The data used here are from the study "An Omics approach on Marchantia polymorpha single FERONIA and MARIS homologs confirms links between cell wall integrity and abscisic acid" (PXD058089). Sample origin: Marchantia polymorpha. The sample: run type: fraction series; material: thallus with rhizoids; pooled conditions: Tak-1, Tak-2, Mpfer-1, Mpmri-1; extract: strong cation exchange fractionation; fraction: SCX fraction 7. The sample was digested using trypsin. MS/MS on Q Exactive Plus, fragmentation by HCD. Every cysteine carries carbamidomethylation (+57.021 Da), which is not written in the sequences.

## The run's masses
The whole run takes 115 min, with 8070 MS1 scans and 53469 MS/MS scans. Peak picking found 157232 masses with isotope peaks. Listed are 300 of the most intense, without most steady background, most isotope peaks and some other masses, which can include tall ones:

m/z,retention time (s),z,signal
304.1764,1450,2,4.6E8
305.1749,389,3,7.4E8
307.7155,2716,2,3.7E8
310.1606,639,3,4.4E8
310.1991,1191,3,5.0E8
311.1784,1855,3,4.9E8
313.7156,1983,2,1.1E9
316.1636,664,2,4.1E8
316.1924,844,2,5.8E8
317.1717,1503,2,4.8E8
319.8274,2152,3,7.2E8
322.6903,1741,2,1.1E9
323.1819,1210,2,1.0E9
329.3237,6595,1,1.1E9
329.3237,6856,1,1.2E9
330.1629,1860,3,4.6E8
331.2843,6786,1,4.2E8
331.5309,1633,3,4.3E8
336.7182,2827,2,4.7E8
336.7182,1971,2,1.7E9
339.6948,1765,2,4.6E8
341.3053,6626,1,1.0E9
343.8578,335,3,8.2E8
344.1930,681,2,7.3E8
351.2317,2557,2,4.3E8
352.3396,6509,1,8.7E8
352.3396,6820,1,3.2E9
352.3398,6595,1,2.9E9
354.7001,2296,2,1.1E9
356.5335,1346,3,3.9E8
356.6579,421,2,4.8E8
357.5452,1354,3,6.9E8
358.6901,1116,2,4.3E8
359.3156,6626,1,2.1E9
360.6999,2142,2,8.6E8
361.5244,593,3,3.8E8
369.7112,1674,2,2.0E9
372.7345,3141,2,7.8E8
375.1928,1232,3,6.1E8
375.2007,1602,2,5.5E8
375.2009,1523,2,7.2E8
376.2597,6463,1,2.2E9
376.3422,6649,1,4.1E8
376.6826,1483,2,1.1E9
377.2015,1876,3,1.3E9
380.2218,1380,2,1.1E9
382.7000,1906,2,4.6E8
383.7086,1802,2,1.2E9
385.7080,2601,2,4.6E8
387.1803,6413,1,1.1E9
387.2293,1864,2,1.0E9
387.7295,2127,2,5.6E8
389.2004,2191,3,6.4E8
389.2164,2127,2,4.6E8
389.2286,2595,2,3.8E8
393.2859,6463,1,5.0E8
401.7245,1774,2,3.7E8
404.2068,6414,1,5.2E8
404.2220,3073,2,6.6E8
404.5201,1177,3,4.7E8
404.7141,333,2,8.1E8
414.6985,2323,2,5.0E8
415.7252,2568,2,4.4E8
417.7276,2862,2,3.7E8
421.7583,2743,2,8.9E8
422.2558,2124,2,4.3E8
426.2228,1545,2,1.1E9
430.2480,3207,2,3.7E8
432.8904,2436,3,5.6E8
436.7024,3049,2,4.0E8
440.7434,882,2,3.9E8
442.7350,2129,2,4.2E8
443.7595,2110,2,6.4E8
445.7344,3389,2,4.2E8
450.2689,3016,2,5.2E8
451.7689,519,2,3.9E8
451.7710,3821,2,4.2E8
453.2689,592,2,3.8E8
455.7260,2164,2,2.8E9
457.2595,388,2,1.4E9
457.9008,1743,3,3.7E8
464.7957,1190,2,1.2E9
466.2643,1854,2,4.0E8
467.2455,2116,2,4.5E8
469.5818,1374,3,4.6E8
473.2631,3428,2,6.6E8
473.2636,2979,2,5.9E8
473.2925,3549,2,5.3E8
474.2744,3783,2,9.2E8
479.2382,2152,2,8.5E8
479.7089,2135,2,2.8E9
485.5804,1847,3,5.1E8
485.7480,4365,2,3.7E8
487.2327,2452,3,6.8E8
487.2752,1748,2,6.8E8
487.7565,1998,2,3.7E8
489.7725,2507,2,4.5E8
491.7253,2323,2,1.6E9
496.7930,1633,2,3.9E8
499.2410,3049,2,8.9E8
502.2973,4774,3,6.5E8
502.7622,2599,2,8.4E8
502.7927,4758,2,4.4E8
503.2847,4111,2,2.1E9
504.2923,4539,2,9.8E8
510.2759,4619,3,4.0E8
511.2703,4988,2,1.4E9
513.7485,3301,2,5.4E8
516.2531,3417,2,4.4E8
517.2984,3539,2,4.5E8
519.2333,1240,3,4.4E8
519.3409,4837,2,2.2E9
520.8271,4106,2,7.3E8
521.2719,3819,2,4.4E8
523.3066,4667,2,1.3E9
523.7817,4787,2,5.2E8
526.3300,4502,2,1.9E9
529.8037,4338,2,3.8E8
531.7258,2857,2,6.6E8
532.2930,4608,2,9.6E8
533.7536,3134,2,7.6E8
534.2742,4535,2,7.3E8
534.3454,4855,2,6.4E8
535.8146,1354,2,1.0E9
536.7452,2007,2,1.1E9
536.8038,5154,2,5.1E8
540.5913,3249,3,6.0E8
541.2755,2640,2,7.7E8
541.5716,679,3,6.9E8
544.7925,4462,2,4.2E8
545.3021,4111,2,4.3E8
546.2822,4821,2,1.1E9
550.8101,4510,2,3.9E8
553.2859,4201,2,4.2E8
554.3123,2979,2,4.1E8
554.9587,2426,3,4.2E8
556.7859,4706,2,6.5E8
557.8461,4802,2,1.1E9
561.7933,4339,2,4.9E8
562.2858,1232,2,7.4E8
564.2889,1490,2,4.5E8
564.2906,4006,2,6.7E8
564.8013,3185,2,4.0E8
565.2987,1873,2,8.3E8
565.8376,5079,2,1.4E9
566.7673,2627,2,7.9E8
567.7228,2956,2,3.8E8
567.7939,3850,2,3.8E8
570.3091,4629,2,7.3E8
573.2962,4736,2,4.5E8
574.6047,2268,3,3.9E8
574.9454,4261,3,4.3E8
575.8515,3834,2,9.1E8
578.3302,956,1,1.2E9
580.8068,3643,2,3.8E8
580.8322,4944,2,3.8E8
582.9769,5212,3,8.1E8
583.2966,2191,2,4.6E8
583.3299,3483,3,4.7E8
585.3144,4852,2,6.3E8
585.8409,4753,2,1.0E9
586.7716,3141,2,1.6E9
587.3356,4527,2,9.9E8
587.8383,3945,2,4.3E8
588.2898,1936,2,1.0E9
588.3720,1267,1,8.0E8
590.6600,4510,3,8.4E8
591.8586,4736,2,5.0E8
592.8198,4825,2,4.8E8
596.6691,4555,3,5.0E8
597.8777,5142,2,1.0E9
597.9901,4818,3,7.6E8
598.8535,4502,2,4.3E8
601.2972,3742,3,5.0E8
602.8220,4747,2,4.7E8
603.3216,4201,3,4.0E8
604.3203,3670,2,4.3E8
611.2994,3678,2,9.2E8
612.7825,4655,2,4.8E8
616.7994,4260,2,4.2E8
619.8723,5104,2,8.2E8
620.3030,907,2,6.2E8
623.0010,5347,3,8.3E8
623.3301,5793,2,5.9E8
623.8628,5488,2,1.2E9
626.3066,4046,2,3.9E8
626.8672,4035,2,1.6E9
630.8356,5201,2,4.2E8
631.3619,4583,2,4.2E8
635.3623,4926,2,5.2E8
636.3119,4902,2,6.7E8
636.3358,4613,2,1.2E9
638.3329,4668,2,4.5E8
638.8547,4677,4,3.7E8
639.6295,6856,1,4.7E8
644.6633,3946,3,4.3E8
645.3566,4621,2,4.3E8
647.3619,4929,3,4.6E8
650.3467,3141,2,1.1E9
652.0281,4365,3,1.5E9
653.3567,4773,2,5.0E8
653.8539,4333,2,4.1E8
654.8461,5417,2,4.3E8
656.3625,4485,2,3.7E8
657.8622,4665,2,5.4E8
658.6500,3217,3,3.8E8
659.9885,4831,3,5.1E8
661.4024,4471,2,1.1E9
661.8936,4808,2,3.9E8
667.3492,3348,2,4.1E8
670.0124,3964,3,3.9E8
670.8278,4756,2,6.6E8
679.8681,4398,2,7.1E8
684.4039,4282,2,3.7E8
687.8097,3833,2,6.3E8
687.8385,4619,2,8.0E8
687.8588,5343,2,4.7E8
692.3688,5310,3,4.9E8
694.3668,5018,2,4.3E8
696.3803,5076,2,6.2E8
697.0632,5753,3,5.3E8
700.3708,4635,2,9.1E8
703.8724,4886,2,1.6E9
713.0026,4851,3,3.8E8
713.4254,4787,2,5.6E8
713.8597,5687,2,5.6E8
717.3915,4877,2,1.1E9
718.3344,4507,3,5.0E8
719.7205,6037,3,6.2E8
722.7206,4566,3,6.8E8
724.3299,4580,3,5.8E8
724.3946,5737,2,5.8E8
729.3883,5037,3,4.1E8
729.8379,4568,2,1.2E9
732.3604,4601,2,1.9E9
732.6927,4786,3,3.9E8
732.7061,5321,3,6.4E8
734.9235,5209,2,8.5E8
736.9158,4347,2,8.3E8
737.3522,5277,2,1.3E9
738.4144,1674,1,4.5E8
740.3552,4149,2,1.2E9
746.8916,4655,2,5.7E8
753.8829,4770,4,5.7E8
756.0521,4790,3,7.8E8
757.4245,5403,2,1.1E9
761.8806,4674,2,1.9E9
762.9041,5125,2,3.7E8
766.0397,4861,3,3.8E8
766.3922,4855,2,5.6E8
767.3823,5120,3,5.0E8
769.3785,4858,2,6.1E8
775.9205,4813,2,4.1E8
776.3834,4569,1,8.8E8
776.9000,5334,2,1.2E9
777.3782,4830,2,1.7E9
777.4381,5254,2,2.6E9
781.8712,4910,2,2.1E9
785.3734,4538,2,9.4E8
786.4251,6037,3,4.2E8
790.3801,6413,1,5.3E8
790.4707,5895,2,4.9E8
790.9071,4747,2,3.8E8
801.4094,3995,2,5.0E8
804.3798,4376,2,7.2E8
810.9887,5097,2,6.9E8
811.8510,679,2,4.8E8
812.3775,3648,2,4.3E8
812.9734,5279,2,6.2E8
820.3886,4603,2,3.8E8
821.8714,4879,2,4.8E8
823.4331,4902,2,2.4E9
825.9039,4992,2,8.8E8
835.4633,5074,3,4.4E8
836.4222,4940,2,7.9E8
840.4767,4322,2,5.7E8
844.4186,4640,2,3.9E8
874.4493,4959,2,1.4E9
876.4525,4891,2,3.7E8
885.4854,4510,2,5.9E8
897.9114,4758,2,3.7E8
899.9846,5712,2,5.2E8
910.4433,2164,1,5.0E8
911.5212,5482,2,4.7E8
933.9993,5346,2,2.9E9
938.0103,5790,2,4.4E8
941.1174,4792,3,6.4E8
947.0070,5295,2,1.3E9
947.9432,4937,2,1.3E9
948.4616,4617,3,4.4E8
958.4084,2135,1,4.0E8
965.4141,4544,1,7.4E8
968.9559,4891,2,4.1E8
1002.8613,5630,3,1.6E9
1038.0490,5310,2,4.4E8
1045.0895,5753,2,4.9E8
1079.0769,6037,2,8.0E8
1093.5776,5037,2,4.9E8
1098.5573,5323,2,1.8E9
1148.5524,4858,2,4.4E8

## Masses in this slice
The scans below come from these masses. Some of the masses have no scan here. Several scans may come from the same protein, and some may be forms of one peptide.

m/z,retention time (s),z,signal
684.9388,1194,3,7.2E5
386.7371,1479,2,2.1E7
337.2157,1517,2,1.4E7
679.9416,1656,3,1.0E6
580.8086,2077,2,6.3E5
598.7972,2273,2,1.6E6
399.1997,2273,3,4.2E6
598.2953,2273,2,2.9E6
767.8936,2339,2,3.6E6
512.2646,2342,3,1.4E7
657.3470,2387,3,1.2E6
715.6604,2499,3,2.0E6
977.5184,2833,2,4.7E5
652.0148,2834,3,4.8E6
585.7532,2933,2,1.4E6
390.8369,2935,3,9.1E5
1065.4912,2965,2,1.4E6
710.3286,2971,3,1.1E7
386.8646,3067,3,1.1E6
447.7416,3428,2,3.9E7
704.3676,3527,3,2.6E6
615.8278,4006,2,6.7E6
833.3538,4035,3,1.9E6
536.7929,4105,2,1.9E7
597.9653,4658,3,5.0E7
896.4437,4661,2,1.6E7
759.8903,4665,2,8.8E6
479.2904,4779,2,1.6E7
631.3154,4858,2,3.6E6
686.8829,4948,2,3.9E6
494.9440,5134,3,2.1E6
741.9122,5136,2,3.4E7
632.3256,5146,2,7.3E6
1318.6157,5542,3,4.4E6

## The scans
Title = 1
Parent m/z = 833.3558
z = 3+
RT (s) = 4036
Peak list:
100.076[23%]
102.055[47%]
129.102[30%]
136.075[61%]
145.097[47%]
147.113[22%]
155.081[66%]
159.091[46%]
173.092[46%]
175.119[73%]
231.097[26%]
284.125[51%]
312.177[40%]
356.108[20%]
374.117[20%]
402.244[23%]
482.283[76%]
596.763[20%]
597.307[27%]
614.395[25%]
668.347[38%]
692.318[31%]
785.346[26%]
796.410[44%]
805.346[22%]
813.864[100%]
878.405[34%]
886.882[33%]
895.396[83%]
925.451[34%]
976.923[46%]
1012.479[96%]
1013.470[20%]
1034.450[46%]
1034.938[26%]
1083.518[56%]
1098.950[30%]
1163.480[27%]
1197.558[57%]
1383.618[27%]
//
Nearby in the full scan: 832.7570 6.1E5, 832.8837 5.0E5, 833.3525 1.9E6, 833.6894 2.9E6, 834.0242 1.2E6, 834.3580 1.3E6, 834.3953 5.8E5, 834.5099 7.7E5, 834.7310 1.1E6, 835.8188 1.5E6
Peptide: ATEEDYYGGEWNASEQADGLHR, 0.99
Fragment annotation:
102.055 imm E
136.075 imm Y
145.097 a2
155.081 b2-18
159.091 imm W
173.092 b2
175.119 y1
231.097 internal TE
284.125 b3-18
312.177 y2
356.108 internal EED-18
374.117 internal EED
482.283 y4
597.307 y5
668.347 y6
692.318 y12^2+
785.346 y14^2+
796.410 y7
805.346 y15-17^2+
813.864 y15^2+
886.882 y16-17^2+
895.396 y16^2+
925.451 y8
976.923 y17^2+
1012.479 y9
1034.450 y18^2+
1083.518 y10
1098.950 y19^2+
1163.480 y20^2+
1197.558 y11
1383.618 y12

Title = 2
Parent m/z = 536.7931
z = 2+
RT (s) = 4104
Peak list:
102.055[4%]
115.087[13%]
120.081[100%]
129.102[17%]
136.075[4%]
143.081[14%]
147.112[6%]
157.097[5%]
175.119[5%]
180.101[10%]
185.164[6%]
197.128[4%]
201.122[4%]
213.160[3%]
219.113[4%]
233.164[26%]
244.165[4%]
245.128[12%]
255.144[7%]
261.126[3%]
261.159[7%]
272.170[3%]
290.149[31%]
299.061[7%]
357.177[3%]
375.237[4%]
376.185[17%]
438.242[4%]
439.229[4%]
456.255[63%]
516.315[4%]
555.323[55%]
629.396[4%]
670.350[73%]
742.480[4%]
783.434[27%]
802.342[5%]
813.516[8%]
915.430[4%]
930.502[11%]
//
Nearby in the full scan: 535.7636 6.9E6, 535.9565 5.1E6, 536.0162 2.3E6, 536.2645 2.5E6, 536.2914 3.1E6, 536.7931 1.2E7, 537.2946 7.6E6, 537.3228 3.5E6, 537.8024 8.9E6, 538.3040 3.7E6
Peptide: AAFIDVPSPR, 0.99
Fragment annotation:
115.087 a2
120.081 imm F
143.081 b2
175.119 y1
197.128 internal VP
219.113 internal AF
233.164 internal FI-28
255.144 y2-17
261.159 internal FI
272.170 y2
290.149 b3
376.185 internal FID
438.242 y4-18
439.229 y4-17
456.255 y4
555.323 y5
670.350 y6
783.434 y7
930.502 y8

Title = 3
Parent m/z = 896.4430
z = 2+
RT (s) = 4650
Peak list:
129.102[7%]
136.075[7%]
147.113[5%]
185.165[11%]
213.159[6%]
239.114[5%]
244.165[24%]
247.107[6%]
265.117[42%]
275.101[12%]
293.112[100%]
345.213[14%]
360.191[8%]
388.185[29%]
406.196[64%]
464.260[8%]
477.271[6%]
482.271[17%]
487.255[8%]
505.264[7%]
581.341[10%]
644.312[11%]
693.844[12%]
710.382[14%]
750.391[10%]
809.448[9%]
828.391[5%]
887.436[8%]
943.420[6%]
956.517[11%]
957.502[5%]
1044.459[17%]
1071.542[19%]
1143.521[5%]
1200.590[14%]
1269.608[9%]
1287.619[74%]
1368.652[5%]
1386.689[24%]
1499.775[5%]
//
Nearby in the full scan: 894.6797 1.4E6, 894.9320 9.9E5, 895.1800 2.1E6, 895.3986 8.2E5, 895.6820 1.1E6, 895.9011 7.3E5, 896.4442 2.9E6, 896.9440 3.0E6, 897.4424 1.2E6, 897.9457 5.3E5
Peptide: EYLVSEDFVEVHTPK, 0.99
Fragment annotation:
129.102 y1-18
136.075 imm Y
147.113 y1
185.165 internal LV-28
213.159 internal LV
239.114 internal HT
244.165 y2
265.117 a2
275.101 b2-18
293.112 b2
345.213 y3
388.185 b3-18
406.196 b3
464.260 y4-18
477.271 a4
482.271 y4
487.255 b4-18
505.264 b4
581.341 y5
644.312 y11^2+
693.844 y12^2+
710.382 y6
750.391 y13^2+
809.448 y7
887.436 precursor-18^2+
956.517 y8
1071.542 y9
1200.590 y10
1269.608 y11-18
1287.619 y11
1386.689 y12
1499.775 y13

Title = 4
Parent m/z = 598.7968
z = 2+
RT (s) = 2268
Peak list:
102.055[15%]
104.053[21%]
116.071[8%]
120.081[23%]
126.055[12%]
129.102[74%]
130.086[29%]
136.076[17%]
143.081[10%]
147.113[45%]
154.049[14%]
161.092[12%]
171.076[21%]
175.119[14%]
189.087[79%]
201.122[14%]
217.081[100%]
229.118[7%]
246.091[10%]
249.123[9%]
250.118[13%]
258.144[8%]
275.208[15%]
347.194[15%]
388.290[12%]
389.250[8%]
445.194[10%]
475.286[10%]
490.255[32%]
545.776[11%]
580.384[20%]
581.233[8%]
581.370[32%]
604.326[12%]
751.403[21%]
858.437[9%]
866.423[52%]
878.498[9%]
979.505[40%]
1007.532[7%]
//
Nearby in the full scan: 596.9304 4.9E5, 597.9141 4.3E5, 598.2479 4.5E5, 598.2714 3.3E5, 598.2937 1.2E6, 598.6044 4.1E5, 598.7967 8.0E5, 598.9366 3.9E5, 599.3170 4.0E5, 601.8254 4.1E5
Peptide: SELDFEKAEK via the M+1 peak, 0.99
Fragment annotation:
102.055 imm E
120.081 imm F
129.102 y1-18
130.086 y1-17
147.113 y1
189.087 a2
201.122 internal LD-28
217.081 b2
229.118 internal LD
258.144 y2-18
347.194 y3
445.194 b4
475.286 y4
490.255 y8^2+
545.776 y9-18^2+
604.326 y5
751.403 y6
866.423 y7
979.505 y8

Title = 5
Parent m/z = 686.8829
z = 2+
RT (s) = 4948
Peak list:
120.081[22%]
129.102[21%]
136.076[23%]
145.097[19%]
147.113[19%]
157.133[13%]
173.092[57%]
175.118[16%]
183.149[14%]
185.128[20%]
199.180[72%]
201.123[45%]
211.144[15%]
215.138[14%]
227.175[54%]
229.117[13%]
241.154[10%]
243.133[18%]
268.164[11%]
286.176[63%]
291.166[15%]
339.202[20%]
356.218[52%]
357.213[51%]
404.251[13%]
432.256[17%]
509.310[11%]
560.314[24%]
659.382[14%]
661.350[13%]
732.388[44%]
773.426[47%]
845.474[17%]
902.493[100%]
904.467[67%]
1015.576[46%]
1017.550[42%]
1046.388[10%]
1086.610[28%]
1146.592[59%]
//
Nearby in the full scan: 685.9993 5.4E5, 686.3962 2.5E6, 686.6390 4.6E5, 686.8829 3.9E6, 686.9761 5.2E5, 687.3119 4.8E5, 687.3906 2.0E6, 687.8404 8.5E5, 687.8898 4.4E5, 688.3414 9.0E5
Peptide: ILEIMNVQGLSR, 0.99
Fragment annotation:
175.118 y1
199.180 a2
227.175 b2
356.218 b3
432.256 y4
560.314 y5
659.382 y6
773.426 y7
904.467 y8
1017.550 y9
1146.592 y10
Apparently also in the isolation window: TALALGIAQELGSK (2+, m/z 686.40): y1 147.113, b2 173.092, b3 286.176, y3 291.166, b4 357.213, y4 404.251, y6 661.350, y7 732.388, y8 845.474, y9 902.493, y10 1015.576, y11 1086.610

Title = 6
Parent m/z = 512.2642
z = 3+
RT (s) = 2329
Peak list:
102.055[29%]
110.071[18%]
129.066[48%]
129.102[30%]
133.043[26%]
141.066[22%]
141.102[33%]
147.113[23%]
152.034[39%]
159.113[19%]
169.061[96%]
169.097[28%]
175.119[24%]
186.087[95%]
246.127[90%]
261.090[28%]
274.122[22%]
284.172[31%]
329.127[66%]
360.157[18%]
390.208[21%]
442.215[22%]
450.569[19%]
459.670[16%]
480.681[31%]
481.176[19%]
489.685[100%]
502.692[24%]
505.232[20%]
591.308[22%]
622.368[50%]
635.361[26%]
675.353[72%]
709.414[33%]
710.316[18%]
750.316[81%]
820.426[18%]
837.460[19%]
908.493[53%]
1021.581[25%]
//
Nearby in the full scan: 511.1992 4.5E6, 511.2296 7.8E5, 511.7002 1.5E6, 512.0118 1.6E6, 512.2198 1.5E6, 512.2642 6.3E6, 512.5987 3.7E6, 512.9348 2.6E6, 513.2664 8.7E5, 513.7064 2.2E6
Peptide: GQPACLAQSPQLHK, 0.99
Fragment annotation:
110.071 imm H
129.102 y1-18
133.043 imm C(cam)
147.113 y1
169.061 b2-17
186.087 b2
284.172 y2
329.127 internal PAC
442.215 internal PACL
450.569 y12^3+
591.308 y10^2+
622.368 y5
675.353 y12^2+
820.426 y7-17
837.460 y7
908.493 y8
1021.581 y9

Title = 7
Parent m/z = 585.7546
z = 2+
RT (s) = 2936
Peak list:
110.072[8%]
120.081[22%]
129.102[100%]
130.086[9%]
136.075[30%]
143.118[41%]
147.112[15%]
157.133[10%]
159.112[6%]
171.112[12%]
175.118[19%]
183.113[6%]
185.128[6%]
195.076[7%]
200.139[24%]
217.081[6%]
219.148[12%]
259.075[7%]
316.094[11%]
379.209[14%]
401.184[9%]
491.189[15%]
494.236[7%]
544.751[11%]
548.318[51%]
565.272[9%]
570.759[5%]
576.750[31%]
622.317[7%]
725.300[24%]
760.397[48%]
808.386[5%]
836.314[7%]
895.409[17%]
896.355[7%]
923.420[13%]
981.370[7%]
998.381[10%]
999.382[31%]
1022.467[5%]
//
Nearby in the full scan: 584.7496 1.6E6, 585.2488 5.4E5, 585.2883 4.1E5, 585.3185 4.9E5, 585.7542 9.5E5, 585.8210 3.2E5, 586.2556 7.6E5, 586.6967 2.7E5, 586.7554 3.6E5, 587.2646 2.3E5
Peptide: QM[Oxidation]GICADFGR, 0.99
Fragment annotation:
120.081 imm F
175.118 y1
259.075 b2-17
316.094 b3-17
379.209 y3
494.236 y4
565.272 y5
576.750 precursor-18^2+
725.300 y6
895.409 y8

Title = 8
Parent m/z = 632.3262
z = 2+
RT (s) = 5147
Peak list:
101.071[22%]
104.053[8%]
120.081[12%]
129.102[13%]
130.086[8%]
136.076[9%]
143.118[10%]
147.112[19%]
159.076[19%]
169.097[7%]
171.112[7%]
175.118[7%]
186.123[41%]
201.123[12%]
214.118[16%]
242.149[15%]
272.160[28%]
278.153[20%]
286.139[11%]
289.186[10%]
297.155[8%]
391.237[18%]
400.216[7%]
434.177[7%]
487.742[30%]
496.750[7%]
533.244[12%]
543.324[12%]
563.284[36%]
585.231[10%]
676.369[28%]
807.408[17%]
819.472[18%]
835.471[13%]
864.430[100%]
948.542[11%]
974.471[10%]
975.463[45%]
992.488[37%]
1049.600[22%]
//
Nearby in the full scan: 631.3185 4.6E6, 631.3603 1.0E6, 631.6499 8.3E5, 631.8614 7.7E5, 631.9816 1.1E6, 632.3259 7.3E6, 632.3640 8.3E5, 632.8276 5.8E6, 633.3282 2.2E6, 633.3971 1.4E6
Peptide: TGIQGMLGDIMK, 0.99
Fragment annotation:
101.071 imm Q
104.053 imm M
129.102 y1-18
130.086 y1-17
143.118 internal GI-28
147.112 y1
159.076 b2
171.112 internal GI
242.149 internal IQ
272.160 b3
278.153 y2
286.139 internal LGD
391.237 y3
400.216 b4
487.742 y9-18^2+
496.750 y9^2+
563.284 y5
676.369 y6
807.408 y7
864.430 y8
974.471 y9-18
975.463 y9-17
992.488 y9

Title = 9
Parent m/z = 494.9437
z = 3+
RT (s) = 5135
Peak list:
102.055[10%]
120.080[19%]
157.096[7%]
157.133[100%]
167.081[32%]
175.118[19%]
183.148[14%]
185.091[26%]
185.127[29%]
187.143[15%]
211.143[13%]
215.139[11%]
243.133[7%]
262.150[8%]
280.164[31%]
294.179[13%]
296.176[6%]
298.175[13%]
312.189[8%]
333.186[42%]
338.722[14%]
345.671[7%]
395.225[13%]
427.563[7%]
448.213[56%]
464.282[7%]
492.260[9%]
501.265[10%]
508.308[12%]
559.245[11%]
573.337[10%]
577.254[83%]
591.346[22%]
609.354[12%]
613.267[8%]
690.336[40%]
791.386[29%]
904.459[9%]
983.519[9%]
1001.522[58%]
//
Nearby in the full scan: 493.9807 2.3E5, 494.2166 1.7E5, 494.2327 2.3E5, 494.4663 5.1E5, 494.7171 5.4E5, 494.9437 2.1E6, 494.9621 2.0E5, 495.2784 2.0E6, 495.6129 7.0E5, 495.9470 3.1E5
Peptide: ALPSLPLTLEDASR, 0.99
Fragment annotation:
102.055 imm E
157.096 internal PS-28
157.133 a2
167.081 internal PS-18
175.118 y1
183.148 internal LP-28
185.091 internal PS
185.127 b2
187.143 internal LT-28
211.143 internal LP
215.139 internal LT
243.133 internal LE
262.150 y2
280.164 internal LPS-18
294.179 internal PLT-18
298.175 internal LPS
312.189 internal PLT
333.186 y3
345.671 y6^2+
395.225 internal PSLP
448.213 y4
464.282 b5-18
492.260 y9-18^2+
501.265 y9^2+
508.308 internal PSLPL
559.245 y5-18
577.254 y5
609.354 internal PSLPLT
690.336 y6
791.386 y7
983.519 y9-18
1001.522 y9

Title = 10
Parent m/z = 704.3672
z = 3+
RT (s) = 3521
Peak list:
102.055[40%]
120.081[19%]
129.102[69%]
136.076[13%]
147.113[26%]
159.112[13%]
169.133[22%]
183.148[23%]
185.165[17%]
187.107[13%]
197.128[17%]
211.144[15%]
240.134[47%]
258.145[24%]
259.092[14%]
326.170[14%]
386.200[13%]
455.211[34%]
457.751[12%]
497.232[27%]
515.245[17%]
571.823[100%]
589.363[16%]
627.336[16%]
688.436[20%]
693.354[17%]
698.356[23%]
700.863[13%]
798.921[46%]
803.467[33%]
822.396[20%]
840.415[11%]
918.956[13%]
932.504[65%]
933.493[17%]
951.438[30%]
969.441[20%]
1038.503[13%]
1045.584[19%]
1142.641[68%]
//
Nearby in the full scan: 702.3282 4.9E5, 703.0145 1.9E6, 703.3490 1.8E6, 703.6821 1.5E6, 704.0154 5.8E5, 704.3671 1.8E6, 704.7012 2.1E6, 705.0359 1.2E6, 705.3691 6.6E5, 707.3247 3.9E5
Peptide: EKQEPVEEPLEDVNSLKK, 0.99
Fragment annotation:
102.055 a1
129.102 y1-18
147.113 y1
169.133 internal PV-28
183.148 internal PL-28
197.128 internal PV
211.144 internal PL
240.134 b2-18
258.145 b2
259.092 internal EE
326.170 internal EPV
386.200 b3
455.211 internal EPVE
457.751 y8-18^2+
497.232 b4-18
515.245 b4
571.823 y10^2+
589.363 y5
627.336 y11-18^2+
688.436 y6
693.354 b6-18
698.356 precursor-18^3+
700.863 y12^2+
798.921 y14^2+
803.467 y7
822.396 b7-18
840.415 b7
918.956 b16^2+
932.504 y8
951.438 b8-18
969.441 b8
1045.584 y9
1142.641 y10

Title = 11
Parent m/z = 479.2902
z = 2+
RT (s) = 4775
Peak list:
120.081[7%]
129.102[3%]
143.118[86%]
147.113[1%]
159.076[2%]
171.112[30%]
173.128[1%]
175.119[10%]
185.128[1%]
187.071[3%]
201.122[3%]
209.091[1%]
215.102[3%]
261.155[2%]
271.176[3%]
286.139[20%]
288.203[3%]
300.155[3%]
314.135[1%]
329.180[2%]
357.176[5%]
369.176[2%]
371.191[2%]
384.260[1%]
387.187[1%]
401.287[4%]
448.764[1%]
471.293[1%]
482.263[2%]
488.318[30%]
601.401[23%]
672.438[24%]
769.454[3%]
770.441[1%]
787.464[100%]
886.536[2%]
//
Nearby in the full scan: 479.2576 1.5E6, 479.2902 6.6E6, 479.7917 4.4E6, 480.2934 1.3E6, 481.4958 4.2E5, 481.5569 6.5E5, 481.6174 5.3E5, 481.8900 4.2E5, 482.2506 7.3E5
Peptide: AVDALSLLR, 0.99
Fragment annotation:
143.118 a2
159.076 internal DA-28
171.112 b2
173.128 internal LS-28
175.119 y1
185.128 internal AL
187.071 internal DA
201.122 internal LS
215.102 internal VD
271.176 y2-17
286.139 b3
288.203 y2
300.155 internal DAL
329.180 a4
357.176 b4
384.260 y3-17
387.187 internal DALS
401.287 y3
471.293 y4-17
488.318 y4
601.401 y5
672.438 y6
769.454 y7-18
770.441 y7-17
787.464 y7
886.536 y8

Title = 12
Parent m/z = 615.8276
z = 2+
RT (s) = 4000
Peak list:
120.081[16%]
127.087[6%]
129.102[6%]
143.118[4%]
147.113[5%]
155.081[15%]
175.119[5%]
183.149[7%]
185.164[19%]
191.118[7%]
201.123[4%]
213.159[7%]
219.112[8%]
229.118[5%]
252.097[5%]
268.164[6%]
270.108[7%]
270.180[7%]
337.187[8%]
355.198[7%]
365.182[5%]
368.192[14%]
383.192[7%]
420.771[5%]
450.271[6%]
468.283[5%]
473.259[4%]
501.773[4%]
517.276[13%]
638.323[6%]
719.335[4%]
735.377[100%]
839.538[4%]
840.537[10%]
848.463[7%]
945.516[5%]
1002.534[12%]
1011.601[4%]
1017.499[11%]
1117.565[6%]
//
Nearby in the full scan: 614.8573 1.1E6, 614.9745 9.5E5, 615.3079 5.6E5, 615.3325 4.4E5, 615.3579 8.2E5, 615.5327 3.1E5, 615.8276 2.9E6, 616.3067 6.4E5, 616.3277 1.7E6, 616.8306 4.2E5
Peptide: LDGPLPTQSFR, 0.99
Fragment annotation:
120.081 imm F
127.087 internal GP-28
155.081 internal GP
175.119 y1
201.123 a2
229.118 b2
268.164 internal GPL
270.108 internal DGP
355.198 a4
365.182 b4-18
368.192 y6^2+
383.192 b4
473.259 y8^2+
501.773 y9^2+
638.323 y5
735.377 y6
848.463 y7
945.516 y8
1002.534 y9
1117.565 y10

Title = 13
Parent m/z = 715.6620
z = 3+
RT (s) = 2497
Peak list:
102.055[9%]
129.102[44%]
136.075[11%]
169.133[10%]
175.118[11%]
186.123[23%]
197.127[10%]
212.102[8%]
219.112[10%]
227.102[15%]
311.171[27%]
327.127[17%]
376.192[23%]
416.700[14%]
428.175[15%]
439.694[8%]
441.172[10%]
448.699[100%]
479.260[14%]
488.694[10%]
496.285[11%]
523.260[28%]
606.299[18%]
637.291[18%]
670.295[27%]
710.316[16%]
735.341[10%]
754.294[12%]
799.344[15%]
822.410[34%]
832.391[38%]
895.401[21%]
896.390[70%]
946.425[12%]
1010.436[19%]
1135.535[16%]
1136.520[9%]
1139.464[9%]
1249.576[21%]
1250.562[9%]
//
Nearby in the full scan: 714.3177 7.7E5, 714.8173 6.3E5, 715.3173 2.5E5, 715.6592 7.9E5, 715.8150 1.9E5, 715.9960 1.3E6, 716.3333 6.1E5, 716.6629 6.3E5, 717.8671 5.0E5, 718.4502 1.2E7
Peptide: GKPVNPNDPSENPEM[Oxidation]FGGSR, 0.99
Fragment annotation:
102.055 imm E
169.133 internal PV-28
175.118 y1
186.123 b2
197.127 internal PV
212.102 internal NP
227.102 internal PE
311.171 internal PVN
327.127 internal PND
376.192 y4
416.700 y8-64^2+
428.175 internal PSEN
439.694 y8-18^2+
441.172 internal NPND
448.699 y8^2+
479.260 b5-17
496.285 b5
523.260 y5
606.299 y6-64
637.291 internal PVNPND
670.295 y6
735.341 y7-64
799.344 y7
822.410 b8
832.391 y8-64
896.390 y8
1010.436 y9
1135.535 b11
1139.464 y10
1249.576 b12

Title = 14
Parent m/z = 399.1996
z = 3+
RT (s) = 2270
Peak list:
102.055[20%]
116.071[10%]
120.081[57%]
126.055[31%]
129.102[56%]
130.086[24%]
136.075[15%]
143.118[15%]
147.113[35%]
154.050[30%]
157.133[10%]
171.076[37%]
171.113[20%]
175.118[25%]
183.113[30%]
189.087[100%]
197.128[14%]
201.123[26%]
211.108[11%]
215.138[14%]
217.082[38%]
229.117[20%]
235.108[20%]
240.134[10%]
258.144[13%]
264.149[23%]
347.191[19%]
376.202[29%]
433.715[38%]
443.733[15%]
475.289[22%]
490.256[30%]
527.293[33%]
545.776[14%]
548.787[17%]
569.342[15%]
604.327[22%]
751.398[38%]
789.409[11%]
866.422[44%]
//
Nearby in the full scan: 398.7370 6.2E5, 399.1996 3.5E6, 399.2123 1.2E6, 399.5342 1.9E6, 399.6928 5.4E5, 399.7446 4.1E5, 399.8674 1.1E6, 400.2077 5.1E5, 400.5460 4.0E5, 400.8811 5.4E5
Peptide: SELDFEKAEK, 0.99
Fragment annotation:
102.055 imm E
120.081 imm F
129.102 y1-18
130.086 y1-17
147.113 y1
189.087 a2
201.123 internal LD-28
217.082 b2
229.117 internal LD
258.144 y2-18
347.191 y3
376.202 y6^2+
433.715 y7^2+
475.289 y4
490.256 y8^2+
545.776 y9-18^2+
604.327 y5
751.398 y6
866.422 y7

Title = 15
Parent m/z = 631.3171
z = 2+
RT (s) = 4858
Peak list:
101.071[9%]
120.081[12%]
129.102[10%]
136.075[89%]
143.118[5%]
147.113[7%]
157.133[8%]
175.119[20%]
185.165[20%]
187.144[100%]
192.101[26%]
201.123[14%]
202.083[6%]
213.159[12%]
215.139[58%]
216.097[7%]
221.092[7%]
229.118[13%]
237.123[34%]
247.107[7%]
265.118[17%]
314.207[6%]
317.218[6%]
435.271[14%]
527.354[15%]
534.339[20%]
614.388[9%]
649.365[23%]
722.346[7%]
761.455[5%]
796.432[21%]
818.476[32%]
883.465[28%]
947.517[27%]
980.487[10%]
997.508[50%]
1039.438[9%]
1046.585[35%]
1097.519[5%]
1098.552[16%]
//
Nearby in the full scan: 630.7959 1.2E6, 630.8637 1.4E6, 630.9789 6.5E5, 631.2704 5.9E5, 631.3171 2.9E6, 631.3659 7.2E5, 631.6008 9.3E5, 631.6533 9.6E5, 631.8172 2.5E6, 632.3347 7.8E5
Peptide: YTNSFDVFIR, 0.99
Fragment annotation:
120.081 imm F
136.075 imm Y
175.119 y1
202.083 internal NS
216.097 internal TN
237.123 a2
247.107 b2-18
265.118 b2
435.271 y3
534.339 y4
649.365 y5
796.432 y6
883.465 y7
980.487 y8-17
997.508 y8
1098.552 y9

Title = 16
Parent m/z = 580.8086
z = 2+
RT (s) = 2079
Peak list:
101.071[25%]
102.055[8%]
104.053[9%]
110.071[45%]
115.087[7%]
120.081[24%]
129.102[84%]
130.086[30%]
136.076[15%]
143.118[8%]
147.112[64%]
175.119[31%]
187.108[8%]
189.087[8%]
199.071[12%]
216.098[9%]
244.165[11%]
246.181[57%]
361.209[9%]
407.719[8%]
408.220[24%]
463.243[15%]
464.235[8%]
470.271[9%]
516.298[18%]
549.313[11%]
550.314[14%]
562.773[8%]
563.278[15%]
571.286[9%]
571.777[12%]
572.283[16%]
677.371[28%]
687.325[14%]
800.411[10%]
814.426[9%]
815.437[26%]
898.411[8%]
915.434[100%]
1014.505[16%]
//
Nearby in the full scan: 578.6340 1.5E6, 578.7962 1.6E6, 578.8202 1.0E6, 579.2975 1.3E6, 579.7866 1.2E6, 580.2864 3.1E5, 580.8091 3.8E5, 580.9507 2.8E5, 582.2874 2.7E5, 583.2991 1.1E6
Peptide: RAIECGIDVK, 0.99
Fragment annotation:
102.055 imm E
129.102 y1-18
130.086 y1-17
147.112 y1
246.181 y2
361.209 y3
470.271 b4
687.325 b6
800.411 b7
898.411 b8-17
915.434 b8
1014.505 b9

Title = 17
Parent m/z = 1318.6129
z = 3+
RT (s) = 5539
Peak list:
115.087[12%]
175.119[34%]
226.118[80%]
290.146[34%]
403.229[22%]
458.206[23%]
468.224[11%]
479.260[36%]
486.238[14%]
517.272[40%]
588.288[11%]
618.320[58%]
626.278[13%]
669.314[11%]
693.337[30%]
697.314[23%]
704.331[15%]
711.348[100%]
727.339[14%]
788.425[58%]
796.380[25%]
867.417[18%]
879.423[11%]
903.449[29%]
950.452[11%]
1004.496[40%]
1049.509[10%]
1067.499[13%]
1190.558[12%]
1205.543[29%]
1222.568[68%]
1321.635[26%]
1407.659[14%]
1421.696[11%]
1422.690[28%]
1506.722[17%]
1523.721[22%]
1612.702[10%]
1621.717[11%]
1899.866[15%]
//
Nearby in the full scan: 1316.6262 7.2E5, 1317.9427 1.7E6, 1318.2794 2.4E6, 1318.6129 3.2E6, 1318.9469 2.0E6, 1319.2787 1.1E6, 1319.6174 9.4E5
Peptide: MSSVELDMLMKAAQQDSINNRQQGNM[Oxidation]N[Deamidated]GDDLVGLGR via the M+1 peak, 0.15; or MSSVELDMLMKAAQQDSINNRQQGN[Deamidated]M[Oxidation]NGDDLVGLGR via the M+1 peak, 0.05; or MSSVELDMLMKAAQQDSINN[Deamidated]RQQGNM[Oxidation]NGDDLVGLGR via the M+1 peak, 0.05; or anything else, 0.75
Fragment annotation for the leading candidate:
175.119 y1
704.331 b13^2+
1407.659 b13
1612.702 b29^2+

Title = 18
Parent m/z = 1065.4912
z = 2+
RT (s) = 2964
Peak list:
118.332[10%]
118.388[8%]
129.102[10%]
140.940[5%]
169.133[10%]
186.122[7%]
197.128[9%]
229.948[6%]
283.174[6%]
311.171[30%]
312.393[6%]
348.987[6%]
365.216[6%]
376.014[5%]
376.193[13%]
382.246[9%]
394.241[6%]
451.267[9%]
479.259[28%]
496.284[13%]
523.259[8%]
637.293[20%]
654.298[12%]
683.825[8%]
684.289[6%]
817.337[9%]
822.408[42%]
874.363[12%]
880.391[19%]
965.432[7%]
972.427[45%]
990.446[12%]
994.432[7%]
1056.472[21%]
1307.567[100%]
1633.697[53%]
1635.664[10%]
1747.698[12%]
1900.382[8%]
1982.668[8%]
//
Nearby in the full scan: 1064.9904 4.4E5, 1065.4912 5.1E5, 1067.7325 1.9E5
Peptide: GKPVNPNDPSENPEMFGGSR via the M+1 peak, 0.99
Fragment annotation:
169.133 internal PV-28
186.122 b2
197.128 internal PV
283.174 b3
311.171 internal PVN
365.216 b4-17
376.193 y4
382.246 b4
479.259 b5-17
496.284 b5
523.259 y5
637.293 internal PVNPND
654.298 y6
817.337 y15^2+
822.408 b8
874.363 y16^2+
880.391 y8
972.427 y18^2+
994.432 y9
1056.472 precursor-17^2+
1307.567 y12
1633.697 y15
1747.698 y16

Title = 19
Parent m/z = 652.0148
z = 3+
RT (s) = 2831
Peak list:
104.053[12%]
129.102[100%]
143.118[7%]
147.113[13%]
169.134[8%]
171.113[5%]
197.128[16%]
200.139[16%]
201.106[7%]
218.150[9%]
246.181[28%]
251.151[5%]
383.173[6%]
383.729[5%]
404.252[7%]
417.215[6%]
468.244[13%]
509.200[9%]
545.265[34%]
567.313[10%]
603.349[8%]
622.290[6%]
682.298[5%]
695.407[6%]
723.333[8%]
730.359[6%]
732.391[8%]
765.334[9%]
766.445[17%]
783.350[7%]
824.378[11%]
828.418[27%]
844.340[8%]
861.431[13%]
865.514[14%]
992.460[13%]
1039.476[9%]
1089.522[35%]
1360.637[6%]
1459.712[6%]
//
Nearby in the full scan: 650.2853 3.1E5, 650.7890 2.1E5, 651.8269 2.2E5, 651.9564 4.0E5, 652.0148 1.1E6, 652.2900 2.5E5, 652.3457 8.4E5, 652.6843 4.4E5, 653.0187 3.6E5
Peptide: VAKPVVGDVPMEEGGKDVK, 0.99
Fragment annotation:
104.053 imm M
129.102 y1-18
143.118 a2
147.113 y1
169.134 internal PV-28
171.113 b2
197.128 internal PV
200.139 internal AK
246.181 y2
383.729 b8^2+
468.244 internal PVVGD
545.265 y10^2+
567.313 internal PVVGDV
603.349 y6
730.359 y14^2+
732.391 y7
766.445 b8
828.418 y16^2+
861.431 y8
865.514 b9
992.460 y9
1089.522 y10
1360.637 y13
1459.712 y14

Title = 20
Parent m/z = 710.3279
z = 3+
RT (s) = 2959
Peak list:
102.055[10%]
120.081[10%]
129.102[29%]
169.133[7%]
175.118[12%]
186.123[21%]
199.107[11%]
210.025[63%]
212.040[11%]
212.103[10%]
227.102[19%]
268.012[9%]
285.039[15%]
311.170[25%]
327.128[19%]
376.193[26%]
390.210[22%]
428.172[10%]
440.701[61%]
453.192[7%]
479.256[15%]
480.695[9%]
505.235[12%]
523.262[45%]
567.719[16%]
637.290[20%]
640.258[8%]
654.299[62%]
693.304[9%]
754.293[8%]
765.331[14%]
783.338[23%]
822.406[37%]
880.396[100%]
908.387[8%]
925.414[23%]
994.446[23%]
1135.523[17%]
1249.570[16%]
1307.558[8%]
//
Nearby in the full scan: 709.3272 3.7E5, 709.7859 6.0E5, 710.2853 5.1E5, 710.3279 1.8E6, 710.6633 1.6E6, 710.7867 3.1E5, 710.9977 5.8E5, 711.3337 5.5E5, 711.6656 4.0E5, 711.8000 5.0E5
Against scan 13, this peptide measures about 16.00 Da lighter. Recurring here: that scan's b2, b8, b11, b12, y1, y4 and y5. Moved by the same mass, divided by the ion's charge: that scan's y6 to 654.299, y7 to 783.338, y8 to 880.396, y8^2+ to 440.701, y9 to 994.446.
Peptide: GKPVNPNDPSENPEMFGGSR, 0.90
Fragment annotation:
102.055 imm E
120.081 imm F
175.118 y1
186.123 b2
199.107 internal PE-28
212.103 internal NP
227.102 internal PE
311.170 internal PVN
327.128 internal PND
376.193 y4
440.701 y8^2+
479.256 b5-17
523.262 y5
637.290 internal PVNPND
640.258 internal PNDPSE
654.299 y6
765.331 y7-18
783.338 y7
822.406 b8
880.396 y8
925.414 b18-18^2+
994.446 y9
1135.523 b11
1249.570 b12
1307.558 y12

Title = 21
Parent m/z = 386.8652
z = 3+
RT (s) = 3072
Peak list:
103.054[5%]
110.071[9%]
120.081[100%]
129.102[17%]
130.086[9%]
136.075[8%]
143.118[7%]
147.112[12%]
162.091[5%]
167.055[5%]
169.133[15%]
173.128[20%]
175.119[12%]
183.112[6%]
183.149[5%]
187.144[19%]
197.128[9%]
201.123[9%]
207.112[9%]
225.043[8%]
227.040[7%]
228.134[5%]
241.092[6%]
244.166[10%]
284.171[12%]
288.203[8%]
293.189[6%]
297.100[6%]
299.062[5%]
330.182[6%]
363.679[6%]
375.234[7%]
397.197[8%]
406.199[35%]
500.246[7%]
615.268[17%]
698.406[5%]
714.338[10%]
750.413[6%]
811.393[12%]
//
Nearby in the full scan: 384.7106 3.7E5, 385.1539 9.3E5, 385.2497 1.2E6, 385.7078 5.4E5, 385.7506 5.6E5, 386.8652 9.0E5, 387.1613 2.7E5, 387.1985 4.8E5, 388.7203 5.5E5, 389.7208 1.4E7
Peptide: FSLPVDSEHK, 0.99
Fragment annotation:
110.071 imm H
120.081 imm F
129.102 y1-18
130.086 y1-17
147.112 y1
169.133 internal PV-28
173.128 internal SL-28
183.112 internal SL-18
197.128 internal PV
201.123 internal SL
207.112 y3^2+
284.171 y2
330.182 b3-18
397.197 y7-18^2+
406.199 y7^2+
500.246 y4
615.268 y5
714.338 y6
811.393 y7

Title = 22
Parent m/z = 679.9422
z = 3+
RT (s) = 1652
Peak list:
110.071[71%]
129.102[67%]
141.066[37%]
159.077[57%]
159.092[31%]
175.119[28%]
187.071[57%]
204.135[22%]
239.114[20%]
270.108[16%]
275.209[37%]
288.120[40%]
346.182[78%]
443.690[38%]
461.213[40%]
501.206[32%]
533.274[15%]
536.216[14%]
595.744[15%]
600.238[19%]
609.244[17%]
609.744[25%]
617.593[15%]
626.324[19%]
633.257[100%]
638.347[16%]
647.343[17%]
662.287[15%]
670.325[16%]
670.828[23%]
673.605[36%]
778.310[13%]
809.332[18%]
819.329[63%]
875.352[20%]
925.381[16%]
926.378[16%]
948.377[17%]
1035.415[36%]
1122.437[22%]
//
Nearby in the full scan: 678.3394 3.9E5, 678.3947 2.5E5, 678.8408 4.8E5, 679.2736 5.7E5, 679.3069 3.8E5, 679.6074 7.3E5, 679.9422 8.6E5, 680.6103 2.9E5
Peptide: GETMKDDHSSEWGDDGNR via the M+2 peak, 0.99
Fragment annotation:
110.071 imm H
159.077 a2
159.092 imm W
175.119 y1
187.071 b2
270.108 b3-18
288.120 b3
346.182 y3
461.213 y4
501.206 b9^2+
536.216 b10-17^2+
600.238 b11-18^2+
609.244 b11^2+
609.744 b11^2+ iso1
633.257 y6
662.287 b6
673.605 precursor-17^3+
809.332 y14^2+
819.329 y7
925.381 y16^2+
948.377 y8
1035.415 y9
1122.437 y10

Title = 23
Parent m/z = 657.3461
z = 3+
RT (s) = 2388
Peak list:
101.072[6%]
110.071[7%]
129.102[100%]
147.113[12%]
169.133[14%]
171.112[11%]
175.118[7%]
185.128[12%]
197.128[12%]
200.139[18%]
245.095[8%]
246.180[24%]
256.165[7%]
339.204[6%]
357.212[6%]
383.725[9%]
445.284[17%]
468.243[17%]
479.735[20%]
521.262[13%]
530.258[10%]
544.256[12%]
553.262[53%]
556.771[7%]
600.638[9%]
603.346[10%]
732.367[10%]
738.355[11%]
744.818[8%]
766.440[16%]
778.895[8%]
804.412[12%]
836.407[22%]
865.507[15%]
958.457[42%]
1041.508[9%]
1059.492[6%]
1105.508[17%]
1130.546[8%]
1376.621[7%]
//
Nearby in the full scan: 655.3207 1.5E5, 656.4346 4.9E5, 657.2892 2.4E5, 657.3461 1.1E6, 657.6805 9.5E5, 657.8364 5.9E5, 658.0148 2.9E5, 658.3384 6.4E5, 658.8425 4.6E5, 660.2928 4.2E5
Compared with scan 19, this peptide measures about 15.99 Da heavier. Recurring here: that scan's b2, b8, b8^2+, b9, y1, y2 and y6. Shifted by that mass, divided by the ion's charge: that scan's y10 to 1105.508, y10^2+ to 553.262, y13 to 1376.621, y14^2+ to 738.355, y16^2+ to 836.407.
Peptide: VAKPVVGDVPM[Oxidation]EEGGKDVK, 0.99
Fragment annotation:
129.102 y1-18
147.113 y1
171.112 b2
246.180 y2
383.725 b8^2+
468.243 internal PVVGD
521.262 y10-64^2+
544.256 y10-18^2+
553.262 y10^2+
600.638 y17^3+
603.346 y6
732.367 b15-18^2+
738.355 y14^2+
766.440 b8
778.895 y15-18^2+
804.412 y16-64^2+
836.407 y16^2+
865.507 b9
1105.508 y10
1376.621 y13
Apparently also in the isolation window: LAATPEYIDHGK (2+, m/z 657.84): b2 185.128, b3 256.165, b4 357.212, y8 958.457, y10 1130.546

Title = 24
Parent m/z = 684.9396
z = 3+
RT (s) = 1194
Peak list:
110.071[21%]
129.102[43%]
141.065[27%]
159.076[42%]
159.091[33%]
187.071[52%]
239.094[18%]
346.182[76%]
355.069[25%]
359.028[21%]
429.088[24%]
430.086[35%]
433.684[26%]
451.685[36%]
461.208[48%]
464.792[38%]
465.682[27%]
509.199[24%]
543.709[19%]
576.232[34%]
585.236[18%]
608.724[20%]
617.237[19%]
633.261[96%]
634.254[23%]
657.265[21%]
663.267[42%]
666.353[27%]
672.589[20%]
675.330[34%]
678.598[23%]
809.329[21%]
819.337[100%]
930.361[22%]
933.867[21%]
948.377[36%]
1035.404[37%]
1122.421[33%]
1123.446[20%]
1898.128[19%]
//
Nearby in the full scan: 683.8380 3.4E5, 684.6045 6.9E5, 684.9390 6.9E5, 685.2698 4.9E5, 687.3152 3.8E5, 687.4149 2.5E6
Peptide: GETM[Oxidation]KDDHSSEWGDDGNR via the M+1 peak, 0.99
Fragment annotation:
110.071 imm H
159.076 a2
159.091 imm W
187.071 b2
346.182 y3
461.208 y4
465.682 b8^2+
509.199 b9^2+
543.709 b10-18^2+
576.232 y5
608.724 b11-17^2+
617.237 b11^2+
633.261 y6
663.267 precursor-64^3+
678.598 precursor-18^3+
809.329 y14^2+
819.337 y7
930.361 b8
948.377 y8
1035.404 y9

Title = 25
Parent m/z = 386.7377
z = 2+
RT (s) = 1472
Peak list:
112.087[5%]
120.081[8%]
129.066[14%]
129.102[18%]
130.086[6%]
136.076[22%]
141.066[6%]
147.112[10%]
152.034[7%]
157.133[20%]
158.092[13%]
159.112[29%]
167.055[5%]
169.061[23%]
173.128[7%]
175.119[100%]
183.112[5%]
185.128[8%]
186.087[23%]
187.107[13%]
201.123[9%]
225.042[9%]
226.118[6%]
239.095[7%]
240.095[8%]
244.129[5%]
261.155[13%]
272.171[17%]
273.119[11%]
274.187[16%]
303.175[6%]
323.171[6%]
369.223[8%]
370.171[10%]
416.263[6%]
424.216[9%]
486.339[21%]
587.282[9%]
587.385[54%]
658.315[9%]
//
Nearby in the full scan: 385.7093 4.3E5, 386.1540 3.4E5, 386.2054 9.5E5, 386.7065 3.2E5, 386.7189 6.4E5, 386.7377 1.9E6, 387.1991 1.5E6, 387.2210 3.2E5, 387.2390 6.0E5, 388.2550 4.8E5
Peptide: GQTVLVR, 0.55; or anything else, 0.45
Fragment annotation:
112.087 imm R-17
158.092 a2
169.061 b2-17
173.128 internal TV-28
175.119 y1
183.112 internal TV-18
186.087 b2
201.123 internal TV
274.187 y2
486.339 y4
587.385 y5

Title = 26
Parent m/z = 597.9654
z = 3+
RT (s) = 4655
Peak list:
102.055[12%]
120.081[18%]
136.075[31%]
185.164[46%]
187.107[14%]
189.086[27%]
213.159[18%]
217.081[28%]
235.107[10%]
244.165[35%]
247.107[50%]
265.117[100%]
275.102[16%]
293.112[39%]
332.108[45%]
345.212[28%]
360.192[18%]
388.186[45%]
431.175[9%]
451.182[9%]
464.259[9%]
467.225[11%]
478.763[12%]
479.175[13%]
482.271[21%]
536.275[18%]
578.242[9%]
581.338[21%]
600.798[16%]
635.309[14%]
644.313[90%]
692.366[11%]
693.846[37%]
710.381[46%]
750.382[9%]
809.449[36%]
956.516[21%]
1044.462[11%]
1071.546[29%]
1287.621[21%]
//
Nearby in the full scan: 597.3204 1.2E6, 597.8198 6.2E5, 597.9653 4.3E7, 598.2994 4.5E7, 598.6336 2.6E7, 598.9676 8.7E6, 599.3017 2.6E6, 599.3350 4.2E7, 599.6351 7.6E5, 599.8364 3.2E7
The same neutral mass as scan 3, in a different charge state and at about the same time. Recurring here: that scan's y6, y7, y8, y9, y11, y11^2+, y12^2+ and y13^2+.
Peptide: EYLVSEDFVEVHTPK, 0.99
Fragment annotation:
102.055 a1
120.081 imm F
136.075 imm Y
185.164 internal LV-28
187.107 internal VS
189.086 internal SE-28
213.159 internal LV
217.081 internal SE
244.165 y2
265.117 a2
275.102 b2-18
293.112 b2
332.108 internal SED
345.212 y3
388.186 b3-18
431.175 internal VSED
464.259 y4-18
467.225 internal EVHT
478.763 y8^2+
479.175 internal SEDF
482.271 y4
536.275 y9^2+
581.338 y5
600.798 y10^2+
635.309 y11-18^2+
644.313 y11^2+
692.366 y6-18
693.846 y12^2+
710.381 y6
750.382 y13^2+
809.449 y7
956.516 y8
1071.546 y9
1287.621 y11

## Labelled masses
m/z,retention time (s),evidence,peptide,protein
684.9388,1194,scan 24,GETM[Oxidation]KDDHSSEWGDDGNR via the M+1 peak,Two-component response regulator (A0AAF6BC10)
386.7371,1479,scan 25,GQTVLVR (uncertain),"aspartate--tRNA ligase (A0AAF6B867), if the peptide is right"
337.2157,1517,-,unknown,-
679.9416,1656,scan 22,GETMKDDHSSEWGDDGNR via the M+2 peak,Two-component response regulator (A0AAF6BC10)
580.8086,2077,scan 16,RAIECGIDVK,aspartate--tRNA ligase (A0AAF6B867)
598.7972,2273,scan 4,SELDFEKAEK via the M+1 peak,aspartate--tRNA ligase (A0AAF6B867)
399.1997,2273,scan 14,SELDFEKAEK,aspartate--tRNA ligase (A0AAF6B867)
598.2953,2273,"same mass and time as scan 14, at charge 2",SELDFEKAEK,aspartate--tRNA ligase (A0AAF6B867)
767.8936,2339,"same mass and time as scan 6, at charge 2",GQPACLAQSPQLHK,aspartate--tRNA ligase (A0AAF6B867)
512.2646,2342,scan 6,GQPACLAQSPQLHK,aspartate--tRNA ligase (A0AAF6B867)
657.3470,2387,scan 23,VAKPVVGDVPM[Oxidation]EEGGKDVK,aspartate--tRNA ligase (A0AAF6B867)
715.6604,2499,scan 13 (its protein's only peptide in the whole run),GKPVNPNDPSENPEM[Oxidation]FGGSR,RIN4 pathogenic type III effector avirulence factor Avr cleavage site domain-containing protein (A0A176WMZ1) (rests on one peptide)
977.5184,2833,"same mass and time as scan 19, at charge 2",VAKPVVGDVPMEEGGKDVK,aspartate--tRNA ligase (A0AAF6B867)
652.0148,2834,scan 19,VAKPVVGDVPMEEGGKDVK,aspartate--tRNA ligase (A0AAF6B867)
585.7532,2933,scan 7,QM[Oxidation]GICADFGR,aspartate--tRNA ligase (A0AAF6B867)
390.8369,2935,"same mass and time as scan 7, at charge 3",QM[Oxidation]GICADFGR,aspartate--tRNA ligase (A0AAF6B867)
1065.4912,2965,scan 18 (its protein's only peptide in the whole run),GKPVNPNDPSENPEMFGGSR via the M+1 peak,RIN4 pathogenic type III effector avirulence factor Avr cleavage site domain-containing protein (A0A176WMZ1) (rests on one peptide)
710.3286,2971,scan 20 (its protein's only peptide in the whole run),GKPVNPNDPSENPEMFGGSR,RIN4 pathogenic type III effector avirulence factor Avr cleavage site domain-containing protein (A0A176WMZ1) (rests on one peptide)
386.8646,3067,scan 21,FSLPVDSEHK,Major facilitator superfamily (MFS) profile domain-containing protein (A0A176VZ04)
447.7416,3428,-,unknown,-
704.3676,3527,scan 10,EKQEPVEEPLEDVNSLKK,Two-component response regulator (A0AAF6BC10)
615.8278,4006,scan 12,LDGPLPTQSFR,Leucine-rich repeat-containing N-terminal plant-type domain-containing protein (A0A176VWY2)
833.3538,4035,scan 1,ATEEDYYGGEWNASEQADGLHR,Major facilitator superfamily (MFS) profile domain-containing protein (A0A176VZ04)
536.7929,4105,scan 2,AAFIDVPSPR,Leucine-rich repeat-containing N-terminal plant-type domain-containing protein (A0A176VWY2)
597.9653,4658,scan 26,EYLVSEDFVEVHTPK,aspartate--tRNA ligase (A0AAF6B867)
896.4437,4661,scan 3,EYLVSEDFVEVHTPK,aspartate--tRNA ligase (A0AAF6B867)
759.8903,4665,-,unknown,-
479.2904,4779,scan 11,AVDALSLLR,Two-component response regulator (A0AAF6BC10)
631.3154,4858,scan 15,YTNSFDVFIR,aspartate--tRNA ligase (A0AAF6B867)
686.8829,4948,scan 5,ILEIMNVQGLSR,Two-component response regulator (A0AAF6BC10)
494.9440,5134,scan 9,ALPSLPLTLEDASR,aspartate--tRNA ligase (A0AAF6B867)
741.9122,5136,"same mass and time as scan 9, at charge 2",ALPSLPLTLEDASR,aspartate--tRNA ligase (A0AAF6B867)
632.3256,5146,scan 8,TGIQGMLGDIMK,Golgi to ER traffic protein 4 homolog (A0A176VII4)
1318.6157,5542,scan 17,MSSVELDMLMKAAQQDSINNRQQGNM[Oxidation]N[Deamidated]GDDLVGLGR via the M+1 peak (only a guess),"Two-component response regulator (A0AAF6BC10), if the peptide is right"

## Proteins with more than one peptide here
- Scans 1 and 21: 2 peptides of Major facilitator superfamily (MFS) profile domain-containing protein (AXG93_2506s1030, A0A176VZ04). These scans cover residues 47-56 and 483-504 of its 534 residues.
- Scans 2 and 12: 2 peptides of Leucine-rich repeat-containing N-terminal plant-type domain-containing protein (AXG93_3776s1040, A0A176VWY2). These scans cover residues 37-46 and 485-495 of its 595 residues.
- Scans 3, 4, 6, 7, 9, 14, 15, 16, 19, 23 and 26: 8 peptides of aspartate--tRNA ligase (Mp_4g09670, A0AAF6B867). These scans cover residues 6-24, 186-209, 251-265, 284-307, 455-464 and 484-493 of its 544 residues. Scan 25 may belong here too.
- Scans 5, 10, 11, 22 and 24: 4 peptides of Two-component response regulator (Mp_4g20600, A0AAF6BC10). These scans cover residues 77-85, 167-184, 201-218 and 248-259 of its 579 residues. Scan 17 may belong here too.